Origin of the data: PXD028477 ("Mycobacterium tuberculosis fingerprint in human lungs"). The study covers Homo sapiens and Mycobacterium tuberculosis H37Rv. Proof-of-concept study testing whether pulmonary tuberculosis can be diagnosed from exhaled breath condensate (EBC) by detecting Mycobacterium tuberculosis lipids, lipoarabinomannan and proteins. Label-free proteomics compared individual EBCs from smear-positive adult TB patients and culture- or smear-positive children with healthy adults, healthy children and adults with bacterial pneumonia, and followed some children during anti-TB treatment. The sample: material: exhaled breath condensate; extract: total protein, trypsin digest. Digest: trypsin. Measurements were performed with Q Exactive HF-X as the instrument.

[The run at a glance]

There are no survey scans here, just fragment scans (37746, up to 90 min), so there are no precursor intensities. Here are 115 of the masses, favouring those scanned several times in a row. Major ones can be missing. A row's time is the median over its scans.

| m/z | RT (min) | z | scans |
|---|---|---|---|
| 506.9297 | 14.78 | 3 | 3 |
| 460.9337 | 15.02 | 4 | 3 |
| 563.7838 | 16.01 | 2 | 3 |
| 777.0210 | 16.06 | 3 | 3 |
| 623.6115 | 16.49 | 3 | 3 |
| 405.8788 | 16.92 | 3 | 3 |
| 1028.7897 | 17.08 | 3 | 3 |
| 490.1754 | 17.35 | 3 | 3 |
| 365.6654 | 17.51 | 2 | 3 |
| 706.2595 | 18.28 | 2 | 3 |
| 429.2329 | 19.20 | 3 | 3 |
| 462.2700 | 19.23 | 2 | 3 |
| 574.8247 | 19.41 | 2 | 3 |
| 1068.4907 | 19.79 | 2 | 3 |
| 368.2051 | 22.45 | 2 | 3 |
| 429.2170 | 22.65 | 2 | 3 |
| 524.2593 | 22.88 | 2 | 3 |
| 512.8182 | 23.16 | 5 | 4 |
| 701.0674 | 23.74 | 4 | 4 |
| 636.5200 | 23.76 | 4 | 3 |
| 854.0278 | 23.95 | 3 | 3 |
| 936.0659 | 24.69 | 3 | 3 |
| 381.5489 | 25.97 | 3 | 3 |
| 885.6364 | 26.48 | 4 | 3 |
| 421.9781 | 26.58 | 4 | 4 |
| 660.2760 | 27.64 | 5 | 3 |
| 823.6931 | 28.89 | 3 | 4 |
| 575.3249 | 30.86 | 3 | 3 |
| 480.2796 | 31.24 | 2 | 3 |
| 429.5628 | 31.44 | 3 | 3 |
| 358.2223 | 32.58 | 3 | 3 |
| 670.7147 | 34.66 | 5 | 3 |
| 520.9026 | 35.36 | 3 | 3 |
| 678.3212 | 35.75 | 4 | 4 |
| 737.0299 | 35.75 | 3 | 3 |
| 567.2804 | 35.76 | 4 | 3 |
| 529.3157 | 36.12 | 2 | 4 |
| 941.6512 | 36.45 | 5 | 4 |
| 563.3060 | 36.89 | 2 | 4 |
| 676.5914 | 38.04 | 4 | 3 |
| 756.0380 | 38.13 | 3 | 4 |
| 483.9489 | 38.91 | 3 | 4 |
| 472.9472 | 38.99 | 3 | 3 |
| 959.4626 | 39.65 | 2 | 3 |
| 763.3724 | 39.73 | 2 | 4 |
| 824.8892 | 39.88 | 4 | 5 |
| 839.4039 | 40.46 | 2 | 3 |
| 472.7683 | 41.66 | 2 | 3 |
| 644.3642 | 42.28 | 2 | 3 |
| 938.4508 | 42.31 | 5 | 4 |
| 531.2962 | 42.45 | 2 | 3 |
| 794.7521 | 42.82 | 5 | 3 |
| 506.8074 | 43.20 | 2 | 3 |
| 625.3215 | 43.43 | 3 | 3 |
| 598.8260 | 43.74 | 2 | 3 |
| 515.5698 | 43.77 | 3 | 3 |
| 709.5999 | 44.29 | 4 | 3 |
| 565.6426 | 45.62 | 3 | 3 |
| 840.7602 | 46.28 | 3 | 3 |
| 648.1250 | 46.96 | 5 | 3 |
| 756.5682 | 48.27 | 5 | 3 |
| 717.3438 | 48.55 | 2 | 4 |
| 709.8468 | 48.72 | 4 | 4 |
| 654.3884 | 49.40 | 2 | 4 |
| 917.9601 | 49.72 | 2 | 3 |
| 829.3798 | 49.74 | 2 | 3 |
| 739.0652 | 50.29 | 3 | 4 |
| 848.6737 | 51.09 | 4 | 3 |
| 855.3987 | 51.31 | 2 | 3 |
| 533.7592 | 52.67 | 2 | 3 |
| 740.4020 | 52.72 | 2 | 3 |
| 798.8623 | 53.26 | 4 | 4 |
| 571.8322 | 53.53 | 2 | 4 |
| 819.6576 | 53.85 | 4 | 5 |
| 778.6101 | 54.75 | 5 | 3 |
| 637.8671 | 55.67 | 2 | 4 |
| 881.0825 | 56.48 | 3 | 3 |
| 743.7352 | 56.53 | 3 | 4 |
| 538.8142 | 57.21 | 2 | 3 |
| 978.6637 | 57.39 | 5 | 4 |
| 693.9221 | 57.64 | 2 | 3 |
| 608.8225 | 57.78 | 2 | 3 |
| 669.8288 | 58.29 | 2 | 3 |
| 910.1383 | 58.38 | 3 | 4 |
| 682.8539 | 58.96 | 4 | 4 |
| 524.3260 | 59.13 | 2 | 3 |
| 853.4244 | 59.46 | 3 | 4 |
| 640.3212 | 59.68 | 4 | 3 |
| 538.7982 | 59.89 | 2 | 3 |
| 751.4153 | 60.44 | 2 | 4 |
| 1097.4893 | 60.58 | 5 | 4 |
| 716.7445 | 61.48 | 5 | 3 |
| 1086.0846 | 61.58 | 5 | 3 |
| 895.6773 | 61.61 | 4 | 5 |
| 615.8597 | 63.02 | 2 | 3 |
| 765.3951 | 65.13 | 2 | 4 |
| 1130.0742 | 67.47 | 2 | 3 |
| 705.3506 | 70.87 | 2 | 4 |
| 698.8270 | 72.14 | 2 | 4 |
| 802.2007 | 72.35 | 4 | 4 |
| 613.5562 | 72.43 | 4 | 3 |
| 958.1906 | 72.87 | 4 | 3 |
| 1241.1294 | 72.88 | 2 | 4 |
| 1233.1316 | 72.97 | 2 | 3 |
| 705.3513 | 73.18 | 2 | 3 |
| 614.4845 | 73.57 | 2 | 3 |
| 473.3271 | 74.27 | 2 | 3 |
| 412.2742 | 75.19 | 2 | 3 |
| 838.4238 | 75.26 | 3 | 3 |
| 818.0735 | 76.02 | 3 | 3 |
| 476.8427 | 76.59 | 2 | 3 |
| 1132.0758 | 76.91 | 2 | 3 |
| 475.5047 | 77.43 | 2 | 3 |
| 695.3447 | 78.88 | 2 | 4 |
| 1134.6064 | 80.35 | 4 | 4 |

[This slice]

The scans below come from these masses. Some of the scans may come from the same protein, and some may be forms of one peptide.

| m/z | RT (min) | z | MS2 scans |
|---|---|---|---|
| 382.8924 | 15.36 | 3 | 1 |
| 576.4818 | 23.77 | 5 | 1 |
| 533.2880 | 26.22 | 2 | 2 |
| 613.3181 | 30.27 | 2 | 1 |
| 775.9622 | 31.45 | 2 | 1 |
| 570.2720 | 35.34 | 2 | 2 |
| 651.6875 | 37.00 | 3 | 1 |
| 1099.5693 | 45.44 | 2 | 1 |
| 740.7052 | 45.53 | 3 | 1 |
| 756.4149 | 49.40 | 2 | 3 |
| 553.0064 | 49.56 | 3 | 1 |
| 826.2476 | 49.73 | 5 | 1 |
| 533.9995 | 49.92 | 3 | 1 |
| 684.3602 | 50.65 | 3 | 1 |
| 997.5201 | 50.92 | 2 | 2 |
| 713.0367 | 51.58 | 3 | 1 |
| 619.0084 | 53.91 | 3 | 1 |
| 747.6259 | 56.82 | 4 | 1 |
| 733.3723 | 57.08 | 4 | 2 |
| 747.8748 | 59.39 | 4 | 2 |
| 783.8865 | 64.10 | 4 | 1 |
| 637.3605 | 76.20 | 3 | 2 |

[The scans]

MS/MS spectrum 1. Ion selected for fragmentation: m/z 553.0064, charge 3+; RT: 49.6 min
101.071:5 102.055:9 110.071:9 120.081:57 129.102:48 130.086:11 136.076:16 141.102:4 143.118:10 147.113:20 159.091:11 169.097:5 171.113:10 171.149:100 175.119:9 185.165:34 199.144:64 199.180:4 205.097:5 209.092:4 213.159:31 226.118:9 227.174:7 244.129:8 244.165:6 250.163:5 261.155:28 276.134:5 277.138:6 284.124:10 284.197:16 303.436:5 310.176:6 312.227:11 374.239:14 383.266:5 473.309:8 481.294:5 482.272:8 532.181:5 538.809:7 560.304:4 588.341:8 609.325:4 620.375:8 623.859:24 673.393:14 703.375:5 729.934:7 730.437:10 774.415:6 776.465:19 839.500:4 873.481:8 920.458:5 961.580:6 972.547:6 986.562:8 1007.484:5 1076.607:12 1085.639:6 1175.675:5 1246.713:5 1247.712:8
Best hit: VVLVAVDK(+57.02)GVFVLNK
ID confidence: medium, 75%
Explained peaks:
120.081,imm F
129.102,y_1-H2O
130.086,y_1-NH3
143.118,int. VA-CO
147.113,y_1
171.113,int. VA
171.149,a_2
185.165,int. VL-CO
199.144,b_2
213.159,int. VL
244.129,y_2-NH3
261.155,y_2
284.197,int. LVA
312.227,b_3
374.239,y_3
383.266,int. VLVA
473.309,y_4
481.294,y_8^2
538.809,y_9^2
588.341,y_10^2
620.375,y_5
623.859,y_11^2
673.393,y_12^2
729.934,y_13^2
730.437,y_13^2 isotope
776.465,y_7
961.580,y_8
1076.607,y_9
1175.675,y_10
1246.713,y_11
1247.712,y_11 isotope

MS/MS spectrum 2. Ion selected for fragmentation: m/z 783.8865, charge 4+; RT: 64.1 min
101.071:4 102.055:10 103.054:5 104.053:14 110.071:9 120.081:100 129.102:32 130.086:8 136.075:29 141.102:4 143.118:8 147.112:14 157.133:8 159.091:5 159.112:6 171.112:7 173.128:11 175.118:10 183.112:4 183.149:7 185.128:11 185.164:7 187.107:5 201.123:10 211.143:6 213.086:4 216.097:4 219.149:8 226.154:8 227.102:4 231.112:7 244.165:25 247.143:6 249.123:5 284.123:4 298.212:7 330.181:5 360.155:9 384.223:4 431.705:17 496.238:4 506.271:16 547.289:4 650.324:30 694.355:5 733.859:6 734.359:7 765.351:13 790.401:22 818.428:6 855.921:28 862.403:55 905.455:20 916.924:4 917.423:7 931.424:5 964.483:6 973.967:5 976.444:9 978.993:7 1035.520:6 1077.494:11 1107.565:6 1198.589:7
Best hit: TPK(+57.02)YFKPGMPFDLMVFVTNPDGSPAYR
ID confidence: medium, 65%
Close rivals: (+57.02)-TPKYFKPGMPFDLMVFVTNPDGSPAYR, very low, 5%
Explained peaks, taking the likeliest candidate:
104.053,imm M
120.081,imm F
136.075,imm Y
171.112,a_2
173.128,int. VT-CO
175.118,y_1
183.112,int. VT-H2O
201.123,int. VT
213.086,int. PD
216.097,int. TN
219.149,int. VF-CO
226.154,int. KP
247.143,int. VF
360.155,int. PFD
384.223,b_3
431.705,y_8^2
506.271,y_4
547.289,b_4
650.324,y_6
694.355,b_5
733.859,b_12^2
734.359,y_25^4
765.351,y_7
790.401,b_13^2
855.921,b_14^2
862.403,y_8
905.455,b_15^2
976.444,y_9
978.993,b_16^2
1077.494,y_10
1107.565,b_9

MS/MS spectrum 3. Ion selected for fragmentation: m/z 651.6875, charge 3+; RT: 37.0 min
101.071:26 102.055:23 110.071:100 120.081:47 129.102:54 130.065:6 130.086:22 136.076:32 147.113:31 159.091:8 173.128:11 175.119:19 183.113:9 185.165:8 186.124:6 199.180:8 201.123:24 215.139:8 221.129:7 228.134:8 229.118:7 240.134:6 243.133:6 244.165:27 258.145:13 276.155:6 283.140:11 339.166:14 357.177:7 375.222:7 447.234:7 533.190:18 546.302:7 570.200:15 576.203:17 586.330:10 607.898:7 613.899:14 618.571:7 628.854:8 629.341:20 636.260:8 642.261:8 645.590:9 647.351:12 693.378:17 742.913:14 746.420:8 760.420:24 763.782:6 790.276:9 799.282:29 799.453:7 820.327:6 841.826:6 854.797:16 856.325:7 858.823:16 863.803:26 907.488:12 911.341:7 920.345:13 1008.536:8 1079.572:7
Best hit: NK(+57.02)FVTVQATFGTQVVEK
ID confidence: low, 50%
Close rivals: (+57.02)-NKFVTVQATFGTQVVEK, very low, 25%
Explained peaks, taking the likeliest candidate:
101.071,imm Q
102.055,imm E
120.081,imm F
129.102,y_1-H2O
130.086,y_1-NH3
147.113,y_1
258.145,y_2-H2O
276.155,y_2
283.140,b_2-NH3
375.222,y_3
447.234,b_3
546.302,b_4
629.341,b_5-H2O
647.351,b_5
746.420,b_6
760.420,y_7
907.488,y_8
1008.536,y_9
1079.572,y_10

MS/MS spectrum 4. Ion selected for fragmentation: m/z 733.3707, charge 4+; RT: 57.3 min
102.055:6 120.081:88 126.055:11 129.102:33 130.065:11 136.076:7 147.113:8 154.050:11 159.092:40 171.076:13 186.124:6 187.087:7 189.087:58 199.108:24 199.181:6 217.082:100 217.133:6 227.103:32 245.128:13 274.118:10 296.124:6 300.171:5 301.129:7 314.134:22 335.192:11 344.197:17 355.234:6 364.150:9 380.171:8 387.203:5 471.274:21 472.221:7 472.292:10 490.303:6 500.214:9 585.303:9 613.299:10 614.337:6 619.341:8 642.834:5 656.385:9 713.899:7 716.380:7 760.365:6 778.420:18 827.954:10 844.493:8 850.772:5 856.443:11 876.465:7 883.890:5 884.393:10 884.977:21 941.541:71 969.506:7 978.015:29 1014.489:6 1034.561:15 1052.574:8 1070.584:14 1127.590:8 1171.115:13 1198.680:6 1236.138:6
Best hit: SEFPESWLWNVEDLKEPPKNGISTK
ID confidence: high, 99%
Explained peaks:
102.055,imm E
120.081,imm F
129.102,y_1-H2O
147.113,y_1
159.092,y_3-H2O^2
189.087,a_2
199.108,int. PE-CO
217.082,b_2
217.133,int. FP-CO
227.103,int. PE
245.128,int. FP
274.118,int. SW
296.124,int. PES-H2O
300.171,int. WL
301.129,int. WN
314.134,int. PES
335.192,y_3
364.150,b_3
387.203,int. SWL
471.274,y_9^2
500.214,int. PESW
613.299,int. PESWL
619.341,y_6
656.385,y_12^2
713.899,y_13^2
778.420,y_14^2
827.954,y_15^2
844.493,y_8
856.443,y_22^3
876.465,y_16-NH3^2
884.977,y_16^2
941.541,y_9
969.506,y_17-NH3^2
978.015,y_17^2
1034.561,y_18^2
1052.574,y_10-H2O
1070.584,y_10
1127.590,y_19^2
1171.115,y_20^2
1198.680,y_11

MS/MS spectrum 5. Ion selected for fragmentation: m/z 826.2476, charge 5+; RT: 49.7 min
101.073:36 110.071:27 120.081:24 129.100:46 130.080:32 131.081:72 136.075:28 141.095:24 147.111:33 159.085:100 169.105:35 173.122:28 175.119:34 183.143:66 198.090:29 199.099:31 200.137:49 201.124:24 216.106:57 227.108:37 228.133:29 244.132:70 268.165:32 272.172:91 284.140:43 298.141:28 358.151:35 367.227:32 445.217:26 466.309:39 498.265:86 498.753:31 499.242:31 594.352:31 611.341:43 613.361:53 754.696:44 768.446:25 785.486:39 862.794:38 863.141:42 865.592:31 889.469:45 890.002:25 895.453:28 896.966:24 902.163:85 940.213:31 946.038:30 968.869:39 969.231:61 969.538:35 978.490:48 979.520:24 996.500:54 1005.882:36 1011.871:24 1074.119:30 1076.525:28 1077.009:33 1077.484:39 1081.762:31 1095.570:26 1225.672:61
Best hit: VPVAVQGEDTVQSLTQGDGVAK(+57.02)LSINTHPSQKPLSITVR
ID confidence: very low, 35%
Explained peaks:
110.071,imm H
175.119,y_1
228.133,int. GVA
268.165,int. PVA
613.361,y_11^2
768.446,y_21^3
785.486,y_7
895.453,b_9
902.163,y_25^3
946.038,y_17^2
968.869,y_27^3
978.490,b_10-H2O
996.500,b_10
1074.119,y_19^2
1095.570,b_11

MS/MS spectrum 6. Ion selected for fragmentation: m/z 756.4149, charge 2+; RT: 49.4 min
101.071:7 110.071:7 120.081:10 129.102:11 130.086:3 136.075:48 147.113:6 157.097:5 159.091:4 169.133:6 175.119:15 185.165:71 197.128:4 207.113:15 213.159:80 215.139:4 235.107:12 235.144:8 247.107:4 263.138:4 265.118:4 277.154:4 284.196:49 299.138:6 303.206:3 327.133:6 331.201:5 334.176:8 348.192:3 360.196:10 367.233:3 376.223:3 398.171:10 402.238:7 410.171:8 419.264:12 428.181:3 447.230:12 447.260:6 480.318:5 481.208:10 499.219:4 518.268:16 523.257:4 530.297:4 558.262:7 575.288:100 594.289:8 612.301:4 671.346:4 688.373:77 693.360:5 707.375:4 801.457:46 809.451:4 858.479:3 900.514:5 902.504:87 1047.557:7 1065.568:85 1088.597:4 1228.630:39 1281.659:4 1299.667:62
Best hit: LVAYYTLIGASGQR
ID confidence: high, 99%
Explained peaks:
101.071,imm Q
136.075,imm Y
175.119,y_1
185.165,a_2
197.128,int. TL-H2O
207.113,int. AY-CO
213.159,b_2
215.139,int. TL
235.107,int. AY
247.107,int. YT-H2O
265.118,int. YT
284.196,b_3
299.138,int. YY-CO
327.133,int. YY
334.176,int. VAY
360.196,y_3
398.171,int. AYY
410.171,int. YYT-H2O
419.264,a_4
428.181,int. YYT
447.230,y_4
447.260,b_4
499.219,int. AYYT
518.268,y_5
558.262,y_6-NH3
575.288,y_6
671.346,y_7-NH3
688.373,y_7
693.360,b_6-H2O
801.457,y_8
902.504,y_9
1047.557,y_10-H2O
1065.568,y_10
1228.630,y_11
1281.659,y_12-H2O
1299.667,y_12

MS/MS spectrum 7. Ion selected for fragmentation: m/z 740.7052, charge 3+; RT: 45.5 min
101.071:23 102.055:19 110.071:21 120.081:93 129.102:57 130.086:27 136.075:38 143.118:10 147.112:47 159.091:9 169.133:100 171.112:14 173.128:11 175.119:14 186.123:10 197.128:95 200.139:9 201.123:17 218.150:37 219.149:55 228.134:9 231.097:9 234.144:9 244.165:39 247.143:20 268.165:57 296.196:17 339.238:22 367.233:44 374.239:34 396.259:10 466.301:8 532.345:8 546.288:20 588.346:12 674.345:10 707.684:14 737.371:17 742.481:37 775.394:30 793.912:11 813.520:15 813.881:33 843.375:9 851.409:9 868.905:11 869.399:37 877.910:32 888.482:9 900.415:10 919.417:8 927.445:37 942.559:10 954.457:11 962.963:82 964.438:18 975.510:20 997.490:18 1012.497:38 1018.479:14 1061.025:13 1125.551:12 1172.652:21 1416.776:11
Best hit: VPVAVQGEDTVQSLTQGDGVAK, carrying a sodium ion in place of a proton (+21.982 Da) at an undetermined site
ID confidence: fairly high, 90%
Explained peaks:
101.071,imm Q
129.102,y_1-H2O
130.086,y_1-NH3
143.118,int. VA-CO
147.112,y_1
169.133,a_2
171.112,int. VA
197.128,b_2
200.139,y_2-H2O
201.123,y_2-NH3
218.150,y_2
228.134,int. VQ
268.165,int. PVA
296.196,b_3
339.238,a_4
367.233,b_4
374.239,y_4
466.301,b_5
546.288,y_6
674.345,y_7
707.684,y_21^3
775.394,y_8
813.881,y_16^2
868.905,y_17-H2O^2
869.399,y_17-NH3^2
877.910,y_17^2
888.482,y_9
927.445,y_18^2
954.457,y_19-NH3^2
962.963,y_19^2
975.510,y_10
1012.497,y_20^2
1018.479,b_10
1061.025,y_21^2

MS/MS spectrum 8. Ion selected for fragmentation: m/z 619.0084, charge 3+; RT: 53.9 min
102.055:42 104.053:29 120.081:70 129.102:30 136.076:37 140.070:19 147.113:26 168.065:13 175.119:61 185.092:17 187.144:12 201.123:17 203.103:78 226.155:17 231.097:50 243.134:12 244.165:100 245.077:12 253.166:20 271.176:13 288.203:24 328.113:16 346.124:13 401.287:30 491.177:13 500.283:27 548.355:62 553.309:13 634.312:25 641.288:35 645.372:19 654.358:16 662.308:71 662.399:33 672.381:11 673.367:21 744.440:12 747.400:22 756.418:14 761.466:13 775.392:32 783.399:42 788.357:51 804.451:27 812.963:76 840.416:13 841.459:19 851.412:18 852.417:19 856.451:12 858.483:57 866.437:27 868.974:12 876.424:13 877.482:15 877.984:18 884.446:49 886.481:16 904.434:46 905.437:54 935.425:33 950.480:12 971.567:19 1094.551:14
Best hit: unknown

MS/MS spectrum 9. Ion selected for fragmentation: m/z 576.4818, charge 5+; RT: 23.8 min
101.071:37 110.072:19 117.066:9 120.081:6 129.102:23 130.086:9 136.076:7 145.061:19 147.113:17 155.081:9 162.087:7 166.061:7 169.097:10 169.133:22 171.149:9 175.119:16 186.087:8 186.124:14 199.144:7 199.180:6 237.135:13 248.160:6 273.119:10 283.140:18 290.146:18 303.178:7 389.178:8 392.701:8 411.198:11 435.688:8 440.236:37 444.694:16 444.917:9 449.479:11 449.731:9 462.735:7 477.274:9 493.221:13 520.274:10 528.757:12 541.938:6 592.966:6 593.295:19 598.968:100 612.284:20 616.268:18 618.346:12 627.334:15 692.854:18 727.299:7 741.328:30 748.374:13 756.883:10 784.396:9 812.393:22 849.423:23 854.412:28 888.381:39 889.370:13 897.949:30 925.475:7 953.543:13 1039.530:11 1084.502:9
Best hit: SGQSEDRQPVPGQQMTLK(+57.02)IEGDHGAR
ID confidence: fairly high, 90%
Explained peaks:
101.071,imm Q
110.072,imm H
117.066,a_2
145.061,b_2
155.081,int. PG
175.119,y_1
186.087,int. GQ
273.119,b_3
283.140,int. PGQ
303.178,y_3
411.198,int. PGQQ
435.688,b_8-H2O^2
440.236,y_4
444.694,b_8^2
493.221,b_9^2
598.968,y_16^3
612.284,y_6
627.334,y_11^2
692.854,y_12^2
741.328,y_7
748.374,y_13-NH3^2
756.883,y_13^2
812.393,y_14-NH3^2
849.423,y_15^2
854.412,y_8
888.381,b_8
897.949,y_16^2
1039.530,y_9
1084.502,b_10

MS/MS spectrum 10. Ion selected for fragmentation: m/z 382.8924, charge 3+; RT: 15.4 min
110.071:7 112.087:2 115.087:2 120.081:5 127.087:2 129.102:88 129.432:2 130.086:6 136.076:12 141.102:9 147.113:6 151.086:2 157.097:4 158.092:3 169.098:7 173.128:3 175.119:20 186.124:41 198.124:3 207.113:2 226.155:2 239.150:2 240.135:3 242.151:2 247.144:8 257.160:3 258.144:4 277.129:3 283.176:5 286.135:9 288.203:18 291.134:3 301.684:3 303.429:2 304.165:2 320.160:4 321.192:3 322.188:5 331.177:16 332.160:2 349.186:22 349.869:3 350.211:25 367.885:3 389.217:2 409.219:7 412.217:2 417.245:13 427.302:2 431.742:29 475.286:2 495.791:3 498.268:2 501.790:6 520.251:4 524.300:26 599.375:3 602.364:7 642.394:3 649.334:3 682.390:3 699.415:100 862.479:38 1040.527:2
Best hit: VGKYPK(+57.02)ELR
ID confidence: medium, 75%
Explained peaks:
112.087,imm R-NH3
129.102,a_2
136.076,imm Y
157.097,b_2
158.092,y_1-NH3
175.119,y_1
186.124,int. GK
283.176,int. PK(+57.02)
288.203,y_2
301.684,y_4^2
349.186,int. GKY
349.869,y_8^3
350.211,y_5^2
389.217,int. KYP
412.217,int. PK(+57.02)E
417.245,y_3
431.742,y_6^2
495.791,y_7^2
524.300,y_8^2
602.364,y_4
682.390,y_5-NH3
699.415,y_5
862.479,y_6

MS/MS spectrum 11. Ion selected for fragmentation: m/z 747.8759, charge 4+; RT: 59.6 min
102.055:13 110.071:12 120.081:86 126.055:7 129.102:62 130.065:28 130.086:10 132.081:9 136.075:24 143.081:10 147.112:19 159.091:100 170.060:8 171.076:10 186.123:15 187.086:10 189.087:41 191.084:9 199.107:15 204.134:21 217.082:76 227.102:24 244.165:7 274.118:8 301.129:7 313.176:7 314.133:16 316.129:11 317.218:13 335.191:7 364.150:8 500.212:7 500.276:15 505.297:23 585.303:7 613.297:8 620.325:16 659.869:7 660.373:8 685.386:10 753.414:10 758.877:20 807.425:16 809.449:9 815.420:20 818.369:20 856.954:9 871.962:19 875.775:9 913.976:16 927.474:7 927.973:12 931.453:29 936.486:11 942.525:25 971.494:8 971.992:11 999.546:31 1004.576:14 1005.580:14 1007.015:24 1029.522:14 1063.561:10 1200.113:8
Best hit: SEFPESWLWNVEDLKEPPK(+58.01)NGISTK
ID confidence: very low, 35%
Explained peaks:
102.055,imm E
120.081,imm F
129.102,y_1-H2O
130.086,y_1-NH3
147.112,y_1
159.091,imm W
189.087,a_2
199.107,int. PE-CO
217.082,b_2
227.102,int. PE
274.118,int. SW
301.129,int. WN
314.133,int. PES
335.191,y_3
364.150,b_3
500.212,int. PESW
500.276,y_9^2
505.297,y_5
613.297,int. PESWL
620.325,y_11-NH3^2
685.386,y_12^2
807.425,y_14^2
856.954,y_15^2
875.775,y_22^3
913.976,y_16^2
999.546,y_9
1007.015,y_17^2
1063.561,y_18^2
1200.113,y_20^2

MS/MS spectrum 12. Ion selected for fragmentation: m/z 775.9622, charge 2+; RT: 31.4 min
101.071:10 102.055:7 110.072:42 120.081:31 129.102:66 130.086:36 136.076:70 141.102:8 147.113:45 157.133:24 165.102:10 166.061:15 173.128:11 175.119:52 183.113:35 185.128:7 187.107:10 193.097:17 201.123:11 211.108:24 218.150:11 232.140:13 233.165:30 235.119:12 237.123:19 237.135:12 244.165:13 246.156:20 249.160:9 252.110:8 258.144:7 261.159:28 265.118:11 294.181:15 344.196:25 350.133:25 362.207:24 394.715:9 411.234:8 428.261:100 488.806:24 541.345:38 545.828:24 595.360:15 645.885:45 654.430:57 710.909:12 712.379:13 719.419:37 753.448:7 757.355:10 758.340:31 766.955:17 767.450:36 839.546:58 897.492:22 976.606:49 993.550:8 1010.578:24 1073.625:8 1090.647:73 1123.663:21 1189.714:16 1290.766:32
Best hit: IFTVNHK(+57.02)LLPVGR
ID confidence: fairly high, 90%
Explained peaks:
110.072,imm H
120.081,imm F
173.128,int. TV-CO
175.119,y_1
183.113,int. TV-H2O
201.123,int. TV
232.140,y_2
233.165,a_2
252.110,int. NH
261.159,b_2
344.196,b_3-H2O
362.207,b_3
411.234,y_4-NH3
428.261,y_4
488.806,y_8^2
541.345,y_5
545.828,y_9^2
595.360,y_10^2
645.885,y_11^2
654.430,y_6
710.909,y_12-NH3^2
712.379,b_6
719.419,y_12^2
766.955,precursor-H2O^2
767.450,precursor-NH3^2
839.546,y_7
897.492,b_7
976.606,y_8
993.550,b_8-NH3
1010.578,b_8
1073.625,y_9-NH3
1090.647,y_9
1123.663,b_9
1189.714,y_10
1290.766,y_11

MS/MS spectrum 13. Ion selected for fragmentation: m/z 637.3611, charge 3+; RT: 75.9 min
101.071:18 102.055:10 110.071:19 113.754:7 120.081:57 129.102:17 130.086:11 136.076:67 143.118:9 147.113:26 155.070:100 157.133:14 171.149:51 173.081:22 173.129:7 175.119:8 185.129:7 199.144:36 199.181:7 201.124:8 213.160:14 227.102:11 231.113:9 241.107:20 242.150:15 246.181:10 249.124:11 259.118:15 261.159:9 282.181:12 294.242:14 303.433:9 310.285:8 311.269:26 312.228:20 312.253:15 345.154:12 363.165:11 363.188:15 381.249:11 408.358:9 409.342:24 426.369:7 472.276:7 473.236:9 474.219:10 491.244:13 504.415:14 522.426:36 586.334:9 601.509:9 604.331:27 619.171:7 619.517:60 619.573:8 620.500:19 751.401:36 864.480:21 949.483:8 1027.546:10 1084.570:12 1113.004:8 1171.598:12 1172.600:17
Best hit: VVLVSLQSGYLFIQTDK
ID confidence: high, 99%
Explained peaks:
101.071,imm Q
120.081,imm F
129.102,y_1-H2O
130.086,y_1-NH3
136.076,imm Y
147.113,y_1
171.149,a_2
199.144,b_2
312.228,b_3
363.188,y_3
473.236,y_4-H2O
474.219,y_4-NH3
491.244,y_4
604.331,y_5
751.401,y_6
864.480,y_7
1027.546,y_8
1084.570,y_9
1171.598,y_10

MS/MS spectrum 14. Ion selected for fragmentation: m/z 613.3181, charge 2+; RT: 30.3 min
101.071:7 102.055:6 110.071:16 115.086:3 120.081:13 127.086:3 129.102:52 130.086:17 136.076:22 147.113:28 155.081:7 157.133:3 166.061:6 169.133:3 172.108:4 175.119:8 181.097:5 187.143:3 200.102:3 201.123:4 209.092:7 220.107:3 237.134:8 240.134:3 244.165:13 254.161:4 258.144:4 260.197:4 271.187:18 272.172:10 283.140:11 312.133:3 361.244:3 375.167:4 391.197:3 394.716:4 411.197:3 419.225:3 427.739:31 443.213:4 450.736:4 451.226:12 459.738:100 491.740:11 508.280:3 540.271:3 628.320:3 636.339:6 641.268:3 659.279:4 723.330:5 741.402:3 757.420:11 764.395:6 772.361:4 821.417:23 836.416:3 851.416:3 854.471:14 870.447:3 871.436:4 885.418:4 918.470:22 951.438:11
Best hit: (-17.03)-QPVPGQQM(+15.99)TLK
ID confidence: high, 99%
Explained peaks:
101.071,imm Q
129.102,y_1-H2O
130.086,y_1-NH3
147.113,y_1
181.097,a_2
209.092,b_2
260.197,y_2
283.140,int. PGQ
361.244,y_3
411.197,int. PGQQ
427.739,y_8-CH4SO^2
450.736,y_8-H2O^2
451.226,y_8-NH3^2
459.738,y_8^2
508.280,y_4
636.339,y_5
659.279,int. PGQQM(+15.99)T
757.420,y_7-CH4SO
764.395,y_6
821.417,y_7
854.471,y_8-CH4SO
918.470,y_8

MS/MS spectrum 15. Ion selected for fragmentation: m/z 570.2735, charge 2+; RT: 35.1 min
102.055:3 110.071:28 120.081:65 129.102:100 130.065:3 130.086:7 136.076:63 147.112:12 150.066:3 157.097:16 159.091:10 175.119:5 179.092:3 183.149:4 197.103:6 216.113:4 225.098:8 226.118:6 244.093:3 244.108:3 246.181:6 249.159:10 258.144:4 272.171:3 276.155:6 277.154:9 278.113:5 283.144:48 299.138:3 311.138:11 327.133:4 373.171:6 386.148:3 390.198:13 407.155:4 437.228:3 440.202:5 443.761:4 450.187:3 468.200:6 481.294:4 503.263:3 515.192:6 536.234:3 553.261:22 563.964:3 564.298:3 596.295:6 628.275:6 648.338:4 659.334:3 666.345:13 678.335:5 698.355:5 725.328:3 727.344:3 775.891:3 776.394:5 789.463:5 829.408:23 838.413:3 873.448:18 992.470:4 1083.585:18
Best hit: FYYIYNEK
ID confidence: high, 99%
Explained peaks:
102.055,imm E
120.081,imm F
129.102,y_1-H2O
130.086,y_1-NH3
136.076,imm Y
147.112,y_1
244.093,int. NE
249.159,int. YI-CO
258.144,y_2-H2O
276.155,y_2
277.154,int. YI
278.113,int. YN
283.144,a_2
299.138,int. YY-CO
311.138,b_2
327.133,int. YY
373.171,y_3-NH3
390.198,y_3
407.155,int. YNE
536.234,y_4-NH3
553.261,y_4
648.338,y_5-H2O
666.345,y_5
829.408,y_6
992.470,y_7

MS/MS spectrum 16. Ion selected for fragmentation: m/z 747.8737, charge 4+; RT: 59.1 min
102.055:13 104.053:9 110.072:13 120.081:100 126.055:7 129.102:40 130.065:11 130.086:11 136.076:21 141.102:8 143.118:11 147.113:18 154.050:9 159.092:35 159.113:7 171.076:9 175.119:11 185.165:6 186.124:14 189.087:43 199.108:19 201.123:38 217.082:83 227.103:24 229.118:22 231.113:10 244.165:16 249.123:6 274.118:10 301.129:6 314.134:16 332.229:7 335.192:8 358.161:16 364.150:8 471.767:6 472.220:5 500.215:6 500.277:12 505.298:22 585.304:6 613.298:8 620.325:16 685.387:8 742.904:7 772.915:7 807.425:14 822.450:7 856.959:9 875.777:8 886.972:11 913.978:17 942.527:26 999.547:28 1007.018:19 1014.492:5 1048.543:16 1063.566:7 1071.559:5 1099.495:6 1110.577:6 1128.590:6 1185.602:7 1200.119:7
Relative to scan 4, this peptide measures about 58.01 Da heavier. Shared peaks include scan 4's b_2, b_3, y_1 and y_3. Moved by the same mass, divided by the ion's charge: that scan's y_9 to 999.547, y_9^2 to 500.277, y_10 to 1128.590, y_12^2 to 685.387, y_13^2 to 742.904.
Best hit: SEFPESWLWNVEDLKEPPK(+58.01)NGISTK
ID confidence: medium, 70%
Explained peaks:
102.055,imm E
120.081,imm F
129.102,y_1-H2O
130.086,y_1-NH3
147.113,y_1
159.092,y_3-H2O^2
189.087,a_2
199.108,int. PE-CO
201.123,int. IS
217.082,b_2
227.103,int. PE
229.118,int. VE
274.118,int. SW
301.129,int. WN
314.134,int. PES
335.192,y_3
358.161,int. EDL
364.150,b_3
500.215,int. PESW
500.277,y_9^2
505.298,y_5
613.298,int. PESWL
685.387,y_12^2
742.904,y_13^2
807.425,y_14^2
856.959,y_15^2
875.777,y_22^3
913.978,y_16^2
999.547,y_9
1007.018,y_17^2
1063.566,y_18^2
1110.577,y_10-H2O
1128.590,y_10
1200.119,y_20^2

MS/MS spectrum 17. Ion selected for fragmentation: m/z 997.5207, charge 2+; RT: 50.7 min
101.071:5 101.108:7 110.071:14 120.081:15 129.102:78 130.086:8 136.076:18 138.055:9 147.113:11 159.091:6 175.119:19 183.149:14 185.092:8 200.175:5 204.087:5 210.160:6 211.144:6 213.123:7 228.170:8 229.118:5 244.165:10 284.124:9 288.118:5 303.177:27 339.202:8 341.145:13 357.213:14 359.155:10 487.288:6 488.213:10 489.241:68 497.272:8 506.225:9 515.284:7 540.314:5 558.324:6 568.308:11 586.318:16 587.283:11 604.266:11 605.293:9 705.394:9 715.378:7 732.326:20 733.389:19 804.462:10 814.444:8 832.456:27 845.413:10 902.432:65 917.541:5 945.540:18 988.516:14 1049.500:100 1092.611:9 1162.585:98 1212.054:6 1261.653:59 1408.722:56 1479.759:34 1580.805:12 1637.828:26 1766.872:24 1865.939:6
Best hit: KVEGTAFVIFGIQDGEQR
ID confidence: high, 99%
Explained peaks:
101.071,imm Q
101.108,a_1
120.081,imm F
175.119,y_1
200.175,a_2
210.160,b_2-H2O
211.144,b_2-NH3
228.170,b_2
229.118,int. VE
288.118,int. EGT
303.177,y_2
339.202,b_3-H2O
357.213,b_3
359.155,int. EGTA
487.288,a_5
489.241,y_4
497.272,b_5-H2O
515.284,b_5
558.324,a_6
568.308,b_6-H2O
586.318,b_6
604.266,y_5
705.394,a_7
715.378,b_7-H2O
732.326,y_6
733.389,b_7
804.462,a_8
814.444,b_8-H2O
832.456,b_8
845.413,y_7
902.432,y_8
917.541,a_9
945.540,b_9
988.516,precursor-H2O^2
1049.500,y_9
1092.611,b_10
1162.585,y_10
1261.653,y_11
1408.722,y_12
1479.759,y_13
1580.805,y_14
1637.828,y_15
1766.872,y_16
1865.939,y_17

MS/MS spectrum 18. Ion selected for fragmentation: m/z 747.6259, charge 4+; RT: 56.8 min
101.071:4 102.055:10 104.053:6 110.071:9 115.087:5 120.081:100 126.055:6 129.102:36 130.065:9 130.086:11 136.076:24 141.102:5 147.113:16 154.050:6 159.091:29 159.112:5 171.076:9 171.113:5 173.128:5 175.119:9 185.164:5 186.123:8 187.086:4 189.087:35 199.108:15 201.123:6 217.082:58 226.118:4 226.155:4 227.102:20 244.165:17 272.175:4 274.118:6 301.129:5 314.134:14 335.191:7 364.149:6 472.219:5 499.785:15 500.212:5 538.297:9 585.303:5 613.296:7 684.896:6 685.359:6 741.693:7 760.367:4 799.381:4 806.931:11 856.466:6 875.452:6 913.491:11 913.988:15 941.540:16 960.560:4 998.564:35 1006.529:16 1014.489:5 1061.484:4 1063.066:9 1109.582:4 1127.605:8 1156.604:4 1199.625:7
Relative to scan 4, this peptide measures about 57.02 Da heavier. Shared peaks include that scan's b_2, b_3, y_1 and y_3. Moved by the same mass, divided by the ion's charge: scan 4's y_9 to 998.564, y_9^2 to 499.785, y_10 to 1127.605, y_12^2 to 684.896, y_14^2 to 806.931.
Best hit: SEFPESWLWNVEDLKEPPK(+57.02)NGISTK
ID confidence: medium, 65%
Explained peaks:
102.055,imm E
120.081,imm F
129.102,y_1-H2O
130.086,y_1-NH3
147.113,y_1
159.091,imm W
171.113,int. GI
173.128,int. IS-CO
189.087,a_2
199.108,int. PE-CO
201.123,int. IS
217.082,b_2
227.102,int. PE
274.118,int. SW
301.129,int. WN
314.134,int. PES
335.191,y_3
364.149,b_3
499.785,y_9^2
500.212,int. PESW
613.296,int. PESWL
684.896,y_12^2
799.381,int. PESWLW
806.931,y_14^2
856.466,y_15^2
875.452,y_22^3
913.491,y_16^2
913.988,y_16^2 isotope
998.564,y_9
1006.529,y_17^2
1063.066,y_18^2
1127.605,y_10
1199.625,y_20^2

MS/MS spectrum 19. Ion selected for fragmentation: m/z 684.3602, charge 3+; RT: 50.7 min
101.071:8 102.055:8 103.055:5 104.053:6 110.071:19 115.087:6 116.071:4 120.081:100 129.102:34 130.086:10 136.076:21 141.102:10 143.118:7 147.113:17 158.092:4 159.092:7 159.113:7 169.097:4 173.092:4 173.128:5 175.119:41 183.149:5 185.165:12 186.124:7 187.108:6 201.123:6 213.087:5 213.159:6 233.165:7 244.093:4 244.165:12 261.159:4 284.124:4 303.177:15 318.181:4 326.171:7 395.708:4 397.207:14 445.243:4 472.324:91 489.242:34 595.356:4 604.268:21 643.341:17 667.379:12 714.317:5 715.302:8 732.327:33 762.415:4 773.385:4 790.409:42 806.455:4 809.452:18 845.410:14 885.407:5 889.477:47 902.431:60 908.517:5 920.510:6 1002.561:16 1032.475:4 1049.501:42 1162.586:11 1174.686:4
Compared with scan 17, this peptide measures about 57.03 Da heavier. Recurring here: that scan's y_2, y_4, y_5, y_6, y_7, y_8, y_9 and y_10. Shifted by that mass: scan 17's b_6 to 643.341, b_7 to 790.409, b_8 to 889.477, b_9 to 1002.561.
Best hit: K(+57.02)VEGTAFVIFGIQDGEQR
ID confidence: medium, 70%
Close rivals: (+57.02)-KVEGTAFVIFGIQDGEQR, very low, 20%
Explained peaks, taking the likeliest candidate:
101.071,imm Q
102.055,imm E
120.081,imm F
158.092,y_1-NH3
173.092,int. TA
175.119,y_1
185.165,int. VI-CO
213.159,int. VI
233.165,int. IF-CO
244.093,int. QD
261.159,int. IF
303.177,y_2
318.181,int. AFV
395.708,b_7^2
397.207,b_3-NH3
445.243,b_8^2
489.242,y_4
604.268,y_5
643.341,b_6
714.317,y_6-H2O
715.302,y_6-NH3
732.327,y_6
762.415,a_7
773.385,b_7-NH3
790.409,b_7
845.410,y_7
885.407,y_8-NH3
889.477,b_8
902.431,y_8
1002.561,b_9
1032.475,y_9-NH3
1049.501,y_9
1162.586,y_10

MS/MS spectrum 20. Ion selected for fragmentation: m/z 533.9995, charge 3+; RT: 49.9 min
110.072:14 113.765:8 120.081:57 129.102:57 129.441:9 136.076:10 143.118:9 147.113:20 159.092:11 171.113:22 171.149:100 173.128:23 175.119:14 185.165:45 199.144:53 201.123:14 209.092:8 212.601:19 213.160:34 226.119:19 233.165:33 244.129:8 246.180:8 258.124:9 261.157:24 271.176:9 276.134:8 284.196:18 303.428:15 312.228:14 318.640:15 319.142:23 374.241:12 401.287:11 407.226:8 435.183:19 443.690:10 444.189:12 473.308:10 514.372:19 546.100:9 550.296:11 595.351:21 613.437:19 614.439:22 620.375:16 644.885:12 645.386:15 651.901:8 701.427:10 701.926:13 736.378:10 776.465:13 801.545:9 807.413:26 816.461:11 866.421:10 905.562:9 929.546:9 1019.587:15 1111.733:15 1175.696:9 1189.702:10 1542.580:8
Best hit: VVLVAVDKGVFVLNK
ID confidence: high, 99%
Explained peaks:
120.081,imm F
129.102,y_1-H2O
147.113,y_1
171.149,a_2
199.144,b_2
244.129,y_2-NH3
261.157,y_2
284.196,int. LVA
312.228,b_3
374.241,y_3
473.308,y_4
595.351,y_11^2
620.375,y_5
644.885,y_12^2
645.386,y_12^2 isotope
701.427,y_13^2
701.926,y_13^2 isotope
776.465,y_7
1019.587,y_9
1189.702,y_11

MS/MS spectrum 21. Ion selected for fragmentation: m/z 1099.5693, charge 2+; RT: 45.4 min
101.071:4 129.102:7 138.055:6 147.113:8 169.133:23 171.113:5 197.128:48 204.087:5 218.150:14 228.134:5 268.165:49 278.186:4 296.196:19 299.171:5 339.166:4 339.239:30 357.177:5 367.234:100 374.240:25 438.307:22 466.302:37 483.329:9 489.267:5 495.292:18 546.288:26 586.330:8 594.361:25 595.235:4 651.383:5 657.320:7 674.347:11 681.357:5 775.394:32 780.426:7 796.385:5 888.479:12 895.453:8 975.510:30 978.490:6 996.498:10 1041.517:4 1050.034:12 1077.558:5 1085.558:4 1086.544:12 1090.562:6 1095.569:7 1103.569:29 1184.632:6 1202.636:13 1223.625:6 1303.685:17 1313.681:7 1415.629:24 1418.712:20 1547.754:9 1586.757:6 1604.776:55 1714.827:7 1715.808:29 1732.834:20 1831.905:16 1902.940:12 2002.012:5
Compared with scan 7, the neutral mass is about 21.97 Da lighter. Shared peaks include scan 7's y_1, y_2, y_4, y_6, y_7, y_8, y_9 and y_10. Shifted by that mass, divided by the ion's charge: scan 7's b_10 to 996.498, y_21^2 to 1050.034.
Best hit: VPVAVQGEDTVQSLTQGDGVAK
ID confidence: high, 99%
Explained peaks:
101.071,imm Q
129.102,y_1-H2O
147.113,y_1
169.133,a_2
171.113,int. VA
197.128,b_2
218.150,y_2
228.134,int. VQ
268.165,int. PVA
278.186,b_3-H2O
296.196,b_3
299.171,int. AVQ
339.239,a_4
367.234,b_4
374.240,y_4
438.307,a_5
466.302,b_5
489.267,y_5
495.292,int. PVAVQ
546.288,y_6
594.361,b_6
651.383,b_7
657.320,y_7-NH3
674.347,y_7
775.394,y_8
780.426,b_8
888.479,y_9
895.453,b_9
975.510,y_10
978.490,b_10-H2O
996.498,b_10
1041.517,y_21-NH3^2
1050.034,y_21^2
1077.558,b_11-H2O
1085.558,y_11-H2O
1086.544,y_11-NH3
1090.562,precursor-H2O^2
1095.569,b_11
1103.569,y_11
1184.632,y_12-H2O
1202.636,y_12
1223.625,b_12
1303.685,y_13
1418.712,y_14
1547.754,y_15
1586.757,y_16-H2O
1604.776,y_16
1714.827,y_17-H2O
1715.808,y_17-NH3
1732.834,y_17
1831.905,y_18
1902.940,y_19
2002.012,y_20

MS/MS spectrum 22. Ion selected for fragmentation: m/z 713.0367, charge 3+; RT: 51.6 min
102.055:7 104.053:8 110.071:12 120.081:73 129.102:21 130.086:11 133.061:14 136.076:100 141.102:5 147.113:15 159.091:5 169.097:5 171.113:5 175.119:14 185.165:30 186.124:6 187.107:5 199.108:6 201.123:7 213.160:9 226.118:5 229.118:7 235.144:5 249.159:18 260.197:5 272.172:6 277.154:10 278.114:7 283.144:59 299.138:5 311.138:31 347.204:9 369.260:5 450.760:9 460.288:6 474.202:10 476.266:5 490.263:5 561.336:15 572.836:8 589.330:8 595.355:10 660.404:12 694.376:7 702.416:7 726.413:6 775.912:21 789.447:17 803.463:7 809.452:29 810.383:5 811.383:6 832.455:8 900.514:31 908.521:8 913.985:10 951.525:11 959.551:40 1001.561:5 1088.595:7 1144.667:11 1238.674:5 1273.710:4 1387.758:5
Against scan 15, the neutral mass is about 997.56 Da heavier. Shared peaks include that scan's b_2. Shifted by that mass: scan 15's y_1 to 1144.667 (y_10 here), y_2 to 1273.710 (y_11 here), y_3 to 1387.758 (y_12 here).
Best hit: FYYIYNEK(+57.02)GLEVTITAR
ID confidence: medium, 75%
Explained peaks:
102.055,imm E
120.081,imm F
136.076,imm Y
171.113,int. GL
175.119,y_1
201.123,int. VT
229.118,int. EV
249.159,int. YI-CO
277.154,int. YI
278.114,int. YN
283.144,a_2
311.138,b_2
347.204,y_3
460.288,y_4
474.202,b_3
561.336,y_5
572.836,y_10^2
660.404,y_6
694.376,y_12^2
775.912,y_13^2
789.447,y_7
832.455,y_14^2
913.985,y_15^2
959.551,y_9
1144.667,y_10
1273.710,y_11
1387.758,y_12

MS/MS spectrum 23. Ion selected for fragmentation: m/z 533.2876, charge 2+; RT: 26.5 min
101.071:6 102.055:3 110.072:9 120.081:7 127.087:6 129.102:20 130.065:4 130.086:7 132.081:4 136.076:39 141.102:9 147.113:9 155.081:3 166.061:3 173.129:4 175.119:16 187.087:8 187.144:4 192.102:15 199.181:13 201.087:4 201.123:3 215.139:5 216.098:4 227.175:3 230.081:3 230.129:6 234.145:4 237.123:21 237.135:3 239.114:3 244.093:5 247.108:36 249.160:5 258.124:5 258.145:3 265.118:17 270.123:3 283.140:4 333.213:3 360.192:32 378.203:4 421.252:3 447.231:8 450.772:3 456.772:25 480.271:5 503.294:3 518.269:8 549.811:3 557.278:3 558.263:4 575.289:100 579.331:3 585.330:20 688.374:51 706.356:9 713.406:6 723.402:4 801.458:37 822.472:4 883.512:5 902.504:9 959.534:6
Against scan 6, this peptide measures about 446.25 Da lighter. Recurring here: scan 6's y_1, y_4, y_5, y_6, y_7, y_8 and y_9.
Best hit: YTLIGASGQR
ID confidence: high, 99%
Explained peaks:
101.071,imm Q
136.076,imm Y
175.119,y_1
187.144,int. TL-CO
199.181,int. LI-CO
215.139,int. TL
216.098,int. GAS
227.175,int. LI
237.123,a_2
247.108,b_2-H2O
265.118,b_2
378.203,b_3
447.231,y_4
518.269,y_5
557.278,y_6-H2O
558.263,y_6-NH3
575.289,y_6
688.374,y_7
801.458,y_8
902.504,y_9

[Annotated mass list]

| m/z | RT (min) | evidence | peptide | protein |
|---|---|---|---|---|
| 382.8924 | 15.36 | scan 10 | VGKYPK(+57.02)ELR (uncertain) | C3, if the peptide is right |
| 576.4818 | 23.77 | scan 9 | SGQSEDRQPVPGQQMTLK(+57.02)IEGDHGAR | C3 |
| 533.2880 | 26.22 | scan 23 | YTLIGASGQR | C3 |
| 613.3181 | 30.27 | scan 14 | (-17.03)-QPVPGQQM(+15.99)TLK | C3 |
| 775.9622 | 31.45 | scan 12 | IFTVNHK(+57.02)LLPVGR | C3 |
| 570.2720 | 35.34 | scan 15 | FYYIYNEK | C3 |
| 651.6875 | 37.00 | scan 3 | NK(+57.02)FVTVQATFGTQVVEK (only a guess) | C3, if the peptide is right |
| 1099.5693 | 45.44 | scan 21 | VPVAVQGEDTVQSLTQGDGVAK | C3 |
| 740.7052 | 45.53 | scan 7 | VPVAVQGEDTVQSLTQGDGVAK and a sodium ion in place of a proton (+21.982 Da), position not fixed by the fragments | C3 |
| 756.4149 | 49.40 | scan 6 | LVAYYTLIGASGQR | C3 |
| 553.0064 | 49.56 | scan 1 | VVLVAVDK(+57.02)GVFVLNK (uncertain) | C3, if the peptide is right |
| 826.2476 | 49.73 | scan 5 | VPVAVQGEDTVQSLTQGDGVAK(+57.02)LSINTHPSQKPLSITVR (only a guess) | C3, if the peptide is right |
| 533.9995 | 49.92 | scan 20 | VVLVAVDKGVFVLNK | C3 |
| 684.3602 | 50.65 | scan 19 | K(+57.02)VEGTAFVIFGIQDGEQR (site uncertain) | C3 |
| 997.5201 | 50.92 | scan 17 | KVEGTAFVIFGIQDGEQR | C3 |
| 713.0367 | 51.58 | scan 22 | FYYIYNEK(+57.02)GLEVTITAR (uncertain) | C3, if the peptide is right |
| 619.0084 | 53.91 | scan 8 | unknown | - |
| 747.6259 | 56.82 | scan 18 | SEFPESWLWNVEDLKEPPK(+57.02)NGISTK (uncertain) | C3, if the peptide is right |
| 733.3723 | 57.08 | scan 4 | SEFPESWLWNVEDLKEPPKNGISTK | C3 |
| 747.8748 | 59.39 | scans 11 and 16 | SEFPESWLWNVEDLKEPPK(+58.01)NGISTK (uncertain) | C3, if the peptide is right |
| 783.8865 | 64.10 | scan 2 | TPK(+57.02)YFKPGMPFDLMVFVTNPDGSPAYR (uncertain) | C3, if the peptide is right |
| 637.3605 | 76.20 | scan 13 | VVLVSLQSGYLFIQTDK | C3 |

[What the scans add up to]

- Scans 4, 6, 7, 9, 12, 13, 14, 15, 17, 19, 20, 21 and 23: 11 peptides of Complement C3 (C3, P01024). These scans cover residues 120-136, 149-161, 242-249, 264-281, 387-408, 531-544, 567-607 and 765-789 of its 1663 residues. Scans 1, 2, 3, 5, 10, 11, 16, 18 and 22 may belong here too.